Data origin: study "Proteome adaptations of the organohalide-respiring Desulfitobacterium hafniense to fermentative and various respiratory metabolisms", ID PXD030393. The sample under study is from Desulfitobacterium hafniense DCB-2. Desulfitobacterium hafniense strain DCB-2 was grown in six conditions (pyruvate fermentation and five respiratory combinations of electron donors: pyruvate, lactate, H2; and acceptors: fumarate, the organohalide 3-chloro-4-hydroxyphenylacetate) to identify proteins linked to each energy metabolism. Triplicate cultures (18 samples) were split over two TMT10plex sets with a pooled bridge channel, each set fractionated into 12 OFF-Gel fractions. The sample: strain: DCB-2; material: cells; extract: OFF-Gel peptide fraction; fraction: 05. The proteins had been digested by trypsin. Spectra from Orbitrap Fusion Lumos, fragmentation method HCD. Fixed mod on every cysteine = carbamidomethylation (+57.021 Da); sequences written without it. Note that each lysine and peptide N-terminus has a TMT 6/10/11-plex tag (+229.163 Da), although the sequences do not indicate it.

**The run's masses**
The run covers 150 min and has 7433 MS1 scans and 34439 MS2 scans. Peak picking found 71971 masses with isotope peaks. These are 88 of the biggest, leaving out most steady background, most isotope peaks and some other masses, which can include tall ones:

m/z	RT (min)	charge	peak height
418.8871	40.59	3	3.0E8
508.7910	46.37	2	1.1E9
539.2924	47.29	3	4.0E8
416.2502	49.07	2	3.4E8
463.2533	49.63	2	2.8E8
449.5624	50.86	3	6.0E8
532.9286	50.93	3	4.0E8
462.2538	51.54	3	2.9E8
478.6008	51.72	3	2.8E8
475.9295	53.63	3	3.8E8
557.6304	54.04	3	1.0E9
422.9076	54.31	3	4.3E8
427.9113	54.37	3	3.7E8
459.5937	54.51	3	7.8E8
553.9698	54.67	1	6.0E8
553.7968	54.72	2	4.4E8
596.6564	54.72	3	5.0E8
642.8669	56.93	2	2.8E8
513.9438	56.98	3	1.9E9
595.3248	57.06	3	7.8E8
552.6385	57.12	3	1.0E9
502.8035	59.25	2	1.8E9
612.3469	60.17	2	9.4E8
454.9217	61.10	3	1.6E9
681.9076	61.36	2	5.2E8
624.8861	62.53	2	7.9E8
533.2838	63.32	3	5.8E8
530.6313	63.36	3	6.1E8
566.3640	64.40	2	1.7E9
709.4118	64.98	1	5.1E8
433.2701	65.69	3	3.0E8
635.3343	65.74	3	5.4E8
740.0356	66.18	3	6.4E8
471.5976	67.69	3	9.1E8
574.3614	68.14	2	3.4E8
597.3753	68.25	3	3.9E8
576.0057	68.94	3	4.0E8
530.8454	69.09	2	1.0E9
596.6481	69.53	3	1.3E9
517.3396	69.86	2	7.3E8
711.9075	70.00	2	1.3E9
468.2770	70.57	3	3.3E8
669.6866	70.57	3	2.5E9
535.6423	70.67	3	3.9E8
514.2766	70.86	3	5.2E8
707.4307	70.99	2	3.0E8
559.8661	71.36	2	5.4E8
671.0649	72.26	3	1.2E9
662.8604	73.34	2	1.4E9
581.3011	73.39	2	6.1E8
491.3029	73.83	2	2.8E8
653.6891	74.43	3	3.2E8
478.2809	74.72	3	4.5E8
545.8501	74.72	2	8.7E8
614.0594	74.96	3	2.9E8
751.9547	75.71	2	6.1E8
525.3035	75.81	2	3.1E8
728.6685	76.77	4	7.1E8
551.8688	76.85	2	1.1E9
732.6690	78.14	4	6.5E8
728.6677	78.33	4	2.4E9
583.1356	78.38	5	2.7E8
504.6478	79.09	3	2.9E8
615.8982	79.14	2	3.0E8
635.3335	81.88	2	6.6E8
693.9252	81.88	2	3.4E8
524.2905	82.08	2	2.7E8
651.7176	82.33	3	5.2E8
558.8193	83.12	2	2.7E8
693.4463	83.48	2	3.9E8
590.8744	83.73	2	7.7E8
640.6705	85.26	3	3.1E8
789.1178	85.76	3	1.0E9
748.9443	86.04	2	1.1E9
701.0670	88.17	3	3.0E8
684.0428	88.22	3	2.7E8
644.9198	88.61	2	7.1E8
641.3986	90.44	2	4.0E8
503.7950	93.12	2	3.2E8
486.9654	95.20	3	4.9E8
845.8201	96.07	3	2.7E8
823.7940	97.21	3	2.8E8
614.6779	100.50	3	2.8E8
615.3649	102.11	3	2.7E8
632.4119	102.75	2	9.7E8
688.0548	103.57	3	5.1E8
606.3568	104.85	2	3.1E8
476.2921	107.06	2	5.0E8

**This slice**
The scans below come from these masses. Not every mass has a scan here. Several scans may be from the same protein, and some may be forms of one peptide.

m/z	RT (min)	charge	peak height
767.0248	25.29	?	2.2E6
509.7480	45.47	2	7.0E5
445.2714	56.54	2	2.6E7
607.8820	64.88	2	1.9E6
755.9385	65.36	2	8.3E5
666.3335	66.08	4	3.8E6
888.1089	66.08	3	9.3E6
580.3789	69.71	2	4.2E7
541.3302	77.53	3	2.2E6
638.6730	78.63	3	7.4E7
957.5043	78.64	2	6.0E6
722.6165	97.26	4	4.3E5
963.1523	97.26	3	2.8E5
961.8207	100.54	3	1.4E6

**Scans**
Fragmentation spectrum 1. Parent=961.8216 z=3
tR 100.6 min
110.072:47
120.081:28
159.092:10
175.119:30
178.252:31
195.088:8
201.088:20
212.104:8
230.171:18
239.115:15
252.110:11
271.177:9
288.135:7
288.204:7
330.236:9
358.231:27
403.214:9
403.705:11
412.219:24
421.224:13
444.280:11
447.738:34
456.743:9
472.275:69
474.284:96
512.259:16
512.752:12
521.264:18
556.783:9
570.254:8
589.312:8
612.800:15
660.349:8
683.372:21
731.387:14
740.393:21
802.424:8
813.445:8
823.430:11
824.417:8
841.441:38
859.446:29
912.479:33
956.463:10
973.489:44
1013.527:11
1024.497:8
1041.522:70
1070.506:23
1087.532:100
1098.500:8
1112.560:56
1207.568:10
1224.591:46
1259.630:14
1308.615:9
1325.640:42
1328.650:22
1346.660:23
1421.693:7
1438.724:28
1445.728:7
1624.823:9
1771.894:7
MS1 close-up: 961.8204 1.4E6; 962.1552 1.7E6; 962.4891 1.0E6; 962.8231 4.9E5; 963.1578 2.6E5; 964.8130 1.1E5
Explained peaks:
175.119: y1 +R
288.204: y2 +L
474.284: y3 +W
589.312: y4 +D
660.349: y5 +A
731.387: y6 +A
802.424: y7 +A
859.446: y8 +G
973.489: y9 +N
1087.532: y10 +N
1224.591: y11 +H
612.800: y11^2
1325.640: y12 +T
1438.724: y13 +L
1624.823: y15 +SV
1771.894: y16 +F
358.231: b1 +Q
472.275: b2 +N
683.372: b4 +PN
740.393: b5 +G
841.441: b6 +T
912.479: b7 +A
1041.522: b8 +E
1112.560: b9 +A
1259.630: b10 +F
1346.660: b11 +S
1445.728: b12 +V
271.177: y2-NH3
421.224: y8-H2O^2
956.463: y9-NH3
1070.506: y10-NH3
1207.568: y11-NH3
1308.615: y12-NH3
1421.693: y13-NH3
823.430: b6-H2O
824.417: b6-NH3
1024.497: b8-NH3
1328.650: b11-H2O
330.236: a1
444.280: a2
813.445: a6
1013.527: a8
201.088: int. AE
212.104: int. NP
239.115: int. TH
252.110: int. HN
570.254: int. PNGTAE
110.072: immonium H
120.081: immonium F
159.092: immonium W
230.171: whole tag
First choice: QNPNGTAEAFSVLTHNNGAAADWLR
Assignment confidence: 99%
Other candidates: none
Source protein: Urocanate reductase (Dhaf_3960, B8FSI5)

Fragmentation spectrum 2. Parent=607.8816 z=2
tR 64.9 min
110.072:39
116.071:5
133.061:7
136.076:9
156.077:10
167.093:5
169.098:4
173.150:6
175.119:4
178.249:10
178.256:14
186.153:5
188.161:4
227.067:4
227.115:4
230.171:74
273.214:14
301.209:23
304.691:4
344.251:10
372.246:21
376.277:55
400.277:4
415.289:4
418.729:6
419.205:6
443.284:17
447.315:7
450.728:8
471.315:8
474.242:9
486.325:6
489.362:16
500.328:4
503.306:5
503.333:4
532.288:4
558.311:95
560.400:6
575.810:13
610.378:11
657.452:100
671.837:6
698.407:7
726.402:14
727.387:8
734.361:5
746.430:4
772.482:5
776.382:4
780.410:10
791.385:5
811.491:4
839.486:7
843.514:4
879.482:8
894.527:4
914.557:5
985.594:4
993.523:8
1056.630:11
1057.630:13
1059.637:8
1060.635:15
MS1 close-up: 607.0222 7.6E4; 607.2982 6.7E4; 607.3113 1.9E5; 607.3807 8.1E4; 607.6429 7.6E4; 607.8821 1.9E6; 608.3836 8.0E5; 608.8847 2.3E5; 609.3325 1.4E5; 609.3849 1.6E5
Explained peaks:
376.277: y1 +K
489.362: y2 +I
560.400: y3 +A
657.452: y4 +P
772.482: y5 +D
843.514: y6 +A
914.557: y7 +A
301.209: b1 +A
372.246: b2 +A
443.284: b3 +A
558.311: b4 +D
726.402: b6 +PA
839.486: b7 +I
273.214: a1
344.251: a2
415.289: a3
698.407: a6
811.491: a7
169.098: int. PA
230.171: whole tag
First choice: AAADPAIK
Assignment confidence: 99%
Other candidates: none
Source protein: PEP-utilising protein mobile region (Dhaf_4241, B8FUH8)

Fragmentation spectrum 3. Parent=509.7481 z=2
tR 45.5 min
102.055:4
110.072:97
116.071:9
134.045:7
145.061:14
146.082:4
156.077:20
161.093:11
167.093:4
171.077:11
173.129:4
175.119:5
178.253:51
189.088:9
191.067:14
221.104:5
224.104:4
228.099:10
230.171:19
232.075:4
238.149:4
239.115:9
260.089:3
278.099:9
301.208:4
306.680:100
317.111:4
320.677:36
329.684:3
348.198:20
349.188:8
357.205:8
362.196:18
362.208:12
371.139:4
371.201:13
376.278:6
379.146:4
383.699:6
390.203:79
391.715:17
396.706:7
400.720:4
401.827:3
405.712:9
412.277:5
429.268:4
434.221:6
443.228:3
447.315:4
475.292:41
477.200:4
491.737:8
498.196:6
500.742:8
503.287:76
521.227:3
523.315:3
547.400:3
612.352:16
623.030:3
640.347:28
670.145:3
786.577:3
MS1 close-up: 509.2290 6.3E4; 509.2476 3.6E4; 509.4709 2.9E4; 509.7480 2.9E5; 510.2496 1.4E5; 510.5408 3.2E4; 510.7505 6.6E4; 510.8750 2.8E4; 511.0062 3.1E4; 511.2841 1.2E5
Explained peaks:
134.045: y1 +D
191.067: y2 +G
278.099: y3 +S
379.146: y4 +T
390.203: b1 +C
503.287: b2 +I
640.347: b3 +H
371.201: b4^2 +T
443.228: b6^2 +SG
260.089: y3-H2O
498.196: y5-H2O
362.196: b4-H2O^2
405.712: b5-H2O^2
434.221: b6-H2O^2
362.208: a1
475.292: a2
612.352: a3
500.742: parent-H2O^2
145.061: int. SG
161.093: int. TS-CO
171.077: int. TS-H2O
189.088: int. TS
221.104: int. HT-H2O
239.115: int. HT
110.072: immonium H
230.171: whole tag
First choice: CIHTSGD
Assignment confidence: 98%
Other candidates: none
Source protein: Precorrin-8X methylmutase CbiC/CobH (Dhaf_1303, B8G241)

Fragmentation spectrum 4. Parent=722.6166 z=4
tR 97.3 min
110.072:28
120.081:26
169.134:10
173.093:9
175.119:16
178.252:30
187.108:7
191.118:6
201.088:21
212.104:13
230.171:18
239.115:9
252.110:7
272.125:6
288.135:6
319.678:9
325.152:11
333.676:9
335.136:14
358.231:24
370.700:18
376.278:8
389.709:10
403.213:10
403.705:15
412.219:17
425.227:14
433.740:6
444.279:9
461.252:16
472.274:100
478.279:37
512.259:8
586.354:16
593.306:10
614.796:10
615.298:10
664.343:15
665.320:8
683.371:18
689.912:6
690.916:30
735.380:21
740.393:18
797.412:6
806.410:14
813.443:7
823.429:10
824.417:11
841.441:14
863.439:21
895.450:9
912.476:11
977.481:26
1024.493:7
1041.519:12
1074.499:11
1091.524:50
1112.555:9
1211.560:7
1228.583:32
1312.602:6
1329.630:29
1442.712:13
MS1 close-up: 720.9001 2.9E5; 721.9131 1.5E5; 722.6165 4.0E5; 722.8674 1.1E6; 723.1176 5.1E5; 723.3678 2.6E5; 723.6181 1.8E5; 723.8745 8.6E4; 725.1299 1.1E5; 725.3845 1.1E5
Against scan 1, the neutral mass is about 3.99 Da heavier. Shared peaks include scan 1's b2, b4, b5, b6, b7, b8, b9 and y1. Shifted by that mass: scan 1's y3 to 478.279, y4 to 593.306, y5 to 664.343, y6 to 735.380, y7 to 806.410.
Explained peaks:
175.119: y1 +R
478.279: y3 +W(kyn)L
593.306: y4 +D
664.343: y5 +A
735.380: y6 +A
806.410: y7 +A
863.439: y8 +G
977.481: y9 +N
1091.524: y10 +N
1228.583: y11 +H
614.796: y11^2
1329.630: y12 +T
665.320: y12^2
1442.712: y13 +L
358.231: b1 +Q
472.274: b2 +N
683.371: b4 +PN
740.393: b5 +G
841.441: b6 +T
912.476: b7 +A
1041.519: b8 +E
1112.555: b9 +A
461.252: y3-NH3
1074.499: y10-NH3
1211.560: y11-NH3
1312.602: y12-NH3
823.429: b6-H2O
824.417: b6-NH3
895.450: b7-NH3
1024.493: b8-NH3
444.279: a2
813.443: a6
173.093: int. TA
187.108: int. SV
201.088: int. AE
212.104: int. NP
239.115: int. TH
252.110: int. HN
272.125: int. AEA
110.072: immonium H
120.081: immonium F
230.171: whole tag
615.298: y11^2 M+1
First choice: QNPNGTAEAFSVLTHNNGAAADW(kyn)LR
Assignment confidence: 90%
Other candidates: none
Source protein: Urocanate reductase (Dhaf_3960, B8FSI5)

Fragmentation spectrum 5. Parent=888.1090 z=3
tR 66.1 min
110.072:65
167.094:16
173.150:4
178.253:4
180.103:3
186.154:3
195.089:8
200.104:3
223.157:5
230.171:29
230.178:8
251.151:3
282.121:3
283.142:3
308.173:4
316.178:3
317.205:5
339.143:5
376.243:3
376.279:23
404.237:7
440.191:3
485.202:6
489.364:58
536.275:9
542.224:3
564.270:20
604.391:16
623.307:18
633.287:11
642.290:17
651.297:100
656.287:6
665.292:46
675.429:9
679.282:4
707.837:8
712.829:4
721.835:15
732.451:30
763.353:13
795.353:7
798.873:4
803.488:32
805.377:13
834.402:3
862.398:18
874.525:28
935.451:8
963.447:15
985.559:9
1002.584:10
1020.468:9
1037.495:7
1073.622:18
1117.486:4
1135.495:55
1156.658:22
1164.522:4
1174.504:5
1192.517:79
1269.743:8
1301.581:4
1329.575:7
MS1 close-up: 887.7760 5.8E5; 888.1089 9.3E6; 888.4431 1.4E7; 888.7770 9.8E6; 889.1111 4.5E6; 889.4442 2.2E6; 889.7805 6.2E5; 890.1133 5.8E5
Explained peaks:
376.279: y1 +K
489.364: y2 +L
604.391: y3 +D
675.429: y4 +A
732.451: y5 +G
803.488: y6 +A
874.525: y7 +A
1002.584: y8 +Q
1073.622: y9 +A
317.205: b1 +S
404.237: b2 +S
564.270: b3 +C
651.297: b4 +S
805.377: b6 +PG
862.398: b7 +G
963.447: b8 +T
1020.468: b9 +G
1135.495: b10 +D
1192.517: b11 +G
1329.575: b12 +H
665.292: b12^2
721.835: b13^2 +L
795.353: b14^2 +M(ox)
985.559: y8-NH3
1156.658: y10-CH4SO
1269.743: y11-CH4SO
633.287: b4-H2O
1117.486: b10-H2O
1174.504: b11-H2O
656.287: b12-H2O^2
712.829: b13-H2O^2
376.243: a2
536.275: a3
623.307: a4
834.402: a7
935.451: a8
1164.522: a11
1301.581: a12
167.094: int. GH-CO
195.089: int. GH
200.104: int. AQ
223.157: int. HL-CO
251.151: int. HL
308.173: int. GHL
485.202: int. PGGTGD
110.072: immonium H
230.171: whole tag
First choice: SSCSPGGTGDGHLM(ox)AQAAGADLK
Assignment confidence: 99%
Other candidates: none
Source protein: Urocanate reductase (Dhaf_3960, B8FSI5)

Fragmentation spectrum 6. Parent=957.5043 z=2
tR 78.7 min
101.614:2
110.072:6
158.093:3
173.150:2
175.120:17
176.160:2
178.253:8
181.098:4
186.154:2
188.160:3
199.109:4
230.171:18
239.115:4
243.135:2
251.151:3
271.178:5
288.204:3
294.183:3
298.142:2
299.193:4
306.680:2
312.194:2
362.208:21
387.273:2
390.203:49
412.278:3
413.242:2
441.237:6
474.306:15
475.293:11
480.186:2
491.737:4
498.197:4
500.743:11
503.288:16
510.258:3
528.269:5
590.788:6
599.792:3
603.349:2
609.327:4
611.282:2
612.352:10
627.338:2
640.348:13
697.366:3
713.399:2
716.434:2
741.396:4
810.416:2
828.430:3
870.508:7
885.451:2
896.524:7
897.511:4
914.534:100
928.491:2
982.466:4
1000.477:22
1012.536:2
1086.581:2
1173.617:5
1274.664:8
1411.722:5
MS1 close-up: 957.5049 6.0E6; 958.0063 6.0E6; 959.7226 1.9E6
Relative to scan 3, the neutral mass is about 895.51 Da heavier. Recurring here: scan 3's b1, b2 and b3. Shifted by that mass: that scan's y2 to 1086.581 (y10 here), y3 to 1173.617 (y11 here), y4 to 1274.664 (y12 here).
Explained peaks:
175.120: y1 +R
288.204: y2 +I
387.273: y3 +V
474.306: y4 +S
603.349: y5 +E
716.434: y6 +L
914.534: y8 +PT
1086.581: y10 +GD
1173.617: y11 +S
1274.664: y12 +T
1411.722: y13 +H
390.203: b1 +C
503.288: b2 +I
640.348: b3 +H
741.396: b4 +T
828.430: b5 +S
885.451: b6 +G
1000.477: b7 +D
500.743: b7^2
599.792: b9^2 +PT
158.093: y1-NH3
271.178: y2-NH3
896.524: y8-H2O
897.511: y8-NH3
1012.536: y9-NH3
697.366: y13-H2O^2
810.416: b5-H2O
982.466: b7-H2O
491.737: b7-H2O^2
590.788: b9-H2O^2
362.208: a1
475.293: a2
612.352: a3
713.399: a4
181.098: int. PT-H2O
199.109: int. PT
239.115: int. HT
243.135: int. LE
251.151: int. IH
294.183: int. PTL-H2O
312.194: int. PTL
441.237: int. PTLE
528.269: int. PTLES
627.338: int. PTLESV
110.072: immonium H
230.171: whole tag
First choice: CIHTSGDPTLESVIR
Assignment confidence: 99%
Other candidates: none
Source protein: Precorrin-8X methylmutase CbiC/CobH (Dhaf_1303, B8G241)

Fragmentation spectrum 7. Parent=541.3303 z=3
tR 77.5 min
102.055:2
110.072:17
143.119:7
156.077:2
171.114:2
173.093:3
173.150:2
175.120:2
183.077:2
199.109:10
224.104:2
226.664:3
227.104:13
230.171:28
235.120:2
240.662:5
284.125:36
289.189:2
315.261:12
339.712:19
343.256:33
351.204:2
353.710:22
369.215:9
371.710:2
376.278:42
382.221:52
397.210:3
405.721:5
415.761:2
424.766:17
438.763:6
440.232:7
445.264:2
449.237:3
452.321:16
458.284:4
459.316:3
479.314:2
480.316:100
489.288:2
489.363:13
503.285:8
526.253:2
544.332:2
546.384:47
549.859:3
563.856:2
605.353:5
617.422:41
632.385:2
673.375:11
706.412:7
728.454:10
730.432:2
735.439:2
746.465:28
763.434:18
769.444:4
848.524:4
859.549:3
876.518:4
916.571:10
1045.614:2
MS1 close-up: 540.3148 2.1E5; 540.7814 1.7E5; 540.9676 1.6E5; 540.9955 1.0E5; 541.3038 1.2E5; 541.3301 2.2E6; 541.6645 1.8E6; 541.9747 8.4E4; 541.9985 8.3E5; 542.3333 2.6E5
Explained peaks:
376.278: y1 +K
489.363: y2 +L
546.384: y3 +G
617.422: y4 +A
746.465: y5 +E
859.549: y6 +I
916.571: y7 +G
1045.614: y8 +Q(deam)
343.256: b1 +I
480.316: b2 +H
240.662: b2^2
289.189: b3^2 +P
706.412: b4 +Q(deam)
353.710: b4^2
763.434: b5 +G
382.221: b5^2
876.518: b6 +I
438.763: b6^2
503.285: b7^2 +E
728.454: y5-H2O
315.261: a1
452.321: a2
735.439: a5
848.524: a6
143.119: int. GI-CO
171.114: int. GI
199.109: int. PQ(deam)-CO
227.104: int. PQ(deam)
235.120: int. HP
284.125: int. PQ(deam)G
397.210: int. PQ(deam)GI
526.253: int. PQ(deam)GIE
102.055: immonium E
110.072: immonium H
230.171: whole tag
First choice: IHPQ(deam)GIEAGLK
Assignment confidence: 99%
Other candidates: none
Source protein: Precorrin-8X methylmutase CbiC/CobH (Dhaf_1303, B8G241)

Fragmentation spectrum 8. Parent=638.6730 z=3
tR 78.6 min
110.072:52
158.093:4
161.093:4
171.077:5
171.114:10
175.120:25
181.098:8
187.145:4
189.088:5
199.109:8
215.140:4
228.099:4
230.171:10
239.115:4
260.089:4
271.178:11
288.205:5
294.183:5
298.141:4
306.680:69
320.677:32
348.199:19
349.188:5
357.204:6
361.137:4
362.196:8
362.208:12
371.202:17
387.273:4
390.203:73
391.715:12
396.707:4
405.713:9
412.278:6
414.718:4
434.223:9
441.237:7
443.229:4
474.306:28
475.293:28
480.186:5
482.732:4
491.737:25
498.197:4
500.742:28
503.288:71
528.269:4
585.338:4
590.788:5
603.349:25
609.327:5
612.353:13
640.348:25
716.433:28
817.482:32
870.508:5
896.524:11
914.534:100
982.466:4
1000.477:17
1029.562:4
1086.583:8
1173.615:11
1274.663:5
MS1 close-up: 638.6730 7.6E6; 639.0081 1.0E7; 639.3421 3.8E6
Same neutral mass as scan 6, at another charge and at about the same time. Recurring here: scan 6's y3, y4, y5, y6, y8, y10, y11 and y12.
Explained peaks:
175.120: y1 +R
288.205: y2 +I
387.273: y3 +V
474.306: y4 +S
603.349: y5 +E
716.433: y6 +L
817.482: y7 +T
914.534: y8 +P
1029.562: y9 +D
1086.583: y10 +G
1173.615: y11 +S
1274.663: y12 +T
390.203: b1 +C
503.288: b2 +I
640.348: b3 +H
320.677: b3^2
371.202: b4^2 +T
414.718: b5^2 +S
443.229: b6^2 +G
1000.477: b7 +D
500.742: b7^2
158.093: y1-NH3
271.178: y2-NH3
585.338: y5-H2O
896.524: y8-H2O
362.196: b4-H2O^2
405.713: b5-H2O^2
434.223: b6-H2O^2
982.466: b7-H2O
491.737: b7-H2O^2
590.788: b9-H2O^2
362.208: a1
475.293: a2
612.353: a3
161.093: int. TS-CO
171.077: int. TS-H2O
171.114: int. PT-CO
181.098: int. PT-H2O
187.145: int. TL-CO
189.088: int. TS
199.109: int. PT
215.140: int. TL
239.115: int. HT
260.089: int. SGD
361.137: int. TSGD
441.237: int. PTLE
528.269: int. PTLES
110.072: immonium H
230.171: whole tag
First choice: CIHTSGDPTLESVIR
Assignment confidence: 99%
Other candidates: none
Source protein: Precorrin-8X methylmutase CbiC/CobH (Dhaf_1303, B8G241)

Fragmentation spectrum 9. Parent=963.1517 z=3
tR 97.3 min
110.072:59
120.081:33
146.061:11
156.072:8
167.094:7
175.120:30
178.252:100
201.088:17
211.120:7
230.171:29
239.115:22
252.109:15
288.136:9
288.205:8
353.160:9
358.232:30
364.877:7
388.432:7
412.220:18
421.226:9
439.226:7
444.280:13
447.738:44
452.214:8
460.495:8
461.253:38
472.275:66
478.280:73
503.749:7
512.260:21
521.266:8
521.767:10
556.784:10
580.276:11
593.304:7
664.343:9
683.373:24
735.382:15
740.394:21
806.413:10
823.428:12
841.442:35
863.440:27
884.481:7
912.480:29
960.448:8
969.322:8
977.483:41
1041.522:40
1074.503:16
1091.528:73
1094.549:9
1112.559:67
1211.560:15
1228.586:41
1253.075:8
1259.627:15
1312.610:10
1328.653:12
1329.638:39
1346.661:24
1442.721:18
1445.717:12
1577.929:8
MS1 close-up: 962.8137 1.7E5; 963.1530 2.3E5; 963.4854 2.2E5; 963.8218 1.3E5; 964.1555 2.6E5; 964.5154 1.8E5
Same neutral mass as scan 4, in a different charge state and at about the same time. Shared peaks include scan 4's y6, y7, y8, y9, y10, y11, y12 and y13.
Explained peaks:
175.120: y1 +R
288.205: y2 +L
478.280: y3 +W(kyn)
593.304: y4 +D
664.343: y5 +A
735.382: y6 +A
806.413: y7 +A
863.440: y8 +G
977.483: y9 +N
1091.528: y10 +N
1228.586: y11 +H
1329.638: y12 +T
1442.721: y13 +L
358.232: b1 +Q
472.275: b2 +N
683.373: b4 +PN
740.394: b5 +G
841.442: b6 +T
912.480: b7 +A
1041.522: b8 +E
1112.559: b9 +A
1259.627: b10 +F
1346.661: b11 +S
1445.717: b12 +V
461.253: y3-NH3
1074.503: y10-NH3
1211.560: y11-NH3
1312.610: y12-NH3
823.428: b6-H2O
1094.549: b9-H2O
1328.653: b11-H2O
444.280: a2
884.481: a7
201.088: int. AE
211.120: int. TH-CO
239.115: int. TH
252.109: int. HN
353.160: int. THN
110.072: immonium H
120.081: immonium F
230.171: whole tag
First choice: QNPNGTAEAFSVLTHNNGAAADW(kyn)LR
Assignment confidence: 90%
Other candidates: none
Source protein: Urocanate reductase (Dhaf_3960, B8FSI5)

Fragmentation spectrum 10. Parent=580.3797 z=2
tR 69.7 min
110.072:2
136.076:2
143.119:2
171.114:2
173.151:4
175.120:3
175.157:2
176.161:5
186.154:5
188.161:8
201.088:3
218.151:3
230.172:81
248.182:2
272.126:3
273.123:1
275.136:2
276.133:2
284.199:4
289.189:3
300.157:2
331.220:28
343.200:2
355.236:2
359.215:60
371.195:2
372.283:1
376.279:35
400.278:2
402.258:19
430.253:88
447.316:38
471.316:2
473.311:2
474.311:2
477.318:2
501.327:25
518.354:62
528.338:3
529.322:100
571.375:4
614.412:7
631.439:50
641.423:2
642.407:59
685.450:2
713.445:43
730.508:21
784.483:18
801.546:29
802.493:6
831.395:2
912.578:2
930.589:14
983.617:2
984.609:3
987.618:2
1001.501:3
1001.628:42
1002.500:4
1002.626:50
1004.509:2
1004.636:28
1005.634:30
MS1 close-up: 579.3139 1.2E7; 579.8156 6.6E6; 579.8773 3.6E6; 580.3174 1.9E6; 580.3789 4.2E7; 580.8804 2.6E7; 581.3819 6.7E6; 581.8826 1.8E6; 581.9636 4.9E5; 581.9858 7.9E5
Explained peaks:
376.279: y1 +K
447.316: y2 +A
518.354: y3 +A
631.439: y4 +I
730.508: y5 +V
801.546: y6 +A
359.215: b1 +E
430.253: b2 +A
529.322: b3 +V
642.407: b4 +I
713.445: b5 +A
784.483: b6 +A
614.412: y4-NH3
331.220: a1
402.258: a2
501.327: a3
685.450: a5
571.375: parent-H2O^2
143.119: int. AV-CO
171.114: int. AV
284.199: int. AVI
355.236: int. AVIA
230.172: whole tag
First choice: EAVIAAK
Assignment confidence: 99%
Other candidates: none
Source protein: Ribonuclease Y (rny, Q24W62)

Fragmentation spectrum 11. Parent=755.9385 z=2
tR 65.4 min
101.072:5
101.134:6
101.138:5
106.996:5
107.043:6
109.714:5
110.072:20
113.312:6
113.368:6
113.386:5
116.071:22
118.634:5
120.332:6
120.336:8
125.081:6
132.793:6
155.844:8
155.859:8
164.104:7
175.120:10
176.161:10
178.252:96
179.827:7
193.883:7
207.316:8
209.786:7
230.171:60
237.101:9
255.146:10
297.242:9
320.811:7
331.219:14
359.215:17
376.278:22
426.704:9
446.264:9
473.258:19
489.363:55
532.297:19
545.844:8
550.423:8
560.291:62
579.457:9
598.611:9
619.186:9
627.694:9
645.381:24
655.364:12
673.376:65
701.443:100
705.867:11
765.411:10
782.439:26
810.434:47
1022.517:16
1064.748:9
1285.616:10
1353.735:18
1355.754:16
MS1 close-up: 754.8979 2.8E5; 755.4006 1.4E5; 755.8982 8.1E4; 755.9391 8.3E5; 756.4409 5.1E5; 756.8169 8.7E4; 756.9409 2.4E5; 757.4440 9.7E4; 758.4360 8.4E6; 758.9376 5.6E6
Explained peaks:
376.278: y1 +K
489.363: y2 +L
701.443: y4 +PD
359.215: b1 +E
473.258: b2 +N
560.291: b3 +S
673.376: b4 +L
810.434: b5 +H
1022.517: b7 +PD
655.364: b4-H2O
331.219: a1
532.297: a3
645.381: a4
782.439: a5
110.072: immonium H
230.171: whole tag
First choice: ENSLHPDLK
Assignment confidence: 99%
Other candidates: none
Source protein: PEP-utilising protein mobile region (Dhaf_4241, B8FUH8)

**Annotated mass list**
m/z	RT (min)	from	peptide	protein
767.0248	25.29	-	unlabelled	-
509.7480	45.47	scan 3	CIHTSGD	Precorrin-8X methylmutase CbiC/CobH (B8G241)
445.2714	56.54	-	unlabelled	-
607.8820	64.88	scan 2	AAADPAIK	PEP-utilising protein mobile region (B8FUH8)
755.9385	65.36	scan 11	ENSLHPDLK	PEP-utilising protein mobile region (B8FUH8)
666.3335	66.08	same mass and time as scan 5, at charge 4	SSCSPGGTGDGHLM(ox)AQAAGADLK	Urocanate reductase (B8FSI5)
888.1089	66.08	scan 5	SSCSPGGTGDGHLM(ox)AQAAGADLK	Urocanate reductase (B8FSI5)
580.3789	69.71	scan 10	EAVIAAK	rny
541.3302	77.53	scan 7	IHPQ(deam)GIEAGLK	Precorrin-8X methylmutase CbiC/CobH (B8G241)
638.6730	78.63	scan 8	CIHTSGDPTLESVIR	Precorrin-8X methylmutase CbiC/CobH (B8G241)
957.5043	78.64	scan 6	CIHTSGDPTLESVIR	Precorrin-8X methylmutase CbiC/CobH (B8G241)
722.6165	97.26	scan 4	QNPNGTAEAFSVLTHNNGAAADW(kyn)LR	Urocanate reductase (B8FSI5)
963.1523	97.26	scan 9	QNPNGTAEAFSVLTHNNGAAADW(kyn)LR	Urocanate reductase (B8FSI5)
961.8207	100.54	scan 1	QNPNGTAEAFSVLTHNNGAAADWLR	Urocanate reductase (B8FSI5)

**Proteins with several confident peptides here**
- Scans 1, 4, 5 and 9: 2 peptides of Urocanate reductase (Dhaf_3960, B8FSI5). These scans cover residues 219-243 and 347-369 of its 577 residues.
- Scans 2 and 11: 2 peptides of PEP-utilising protein mobile region (Dhaf_4241, B8FUH8). These scans cover residues 214-221 and 381-389 of its 560 residues.
- Scans 3, 6, 7 and 8: 3 peptides of Precorrin-8X methylmutase CbiC/CobH (Dhaf_1303, B8G241). These scans cover residues 38-63 of its 212 residues.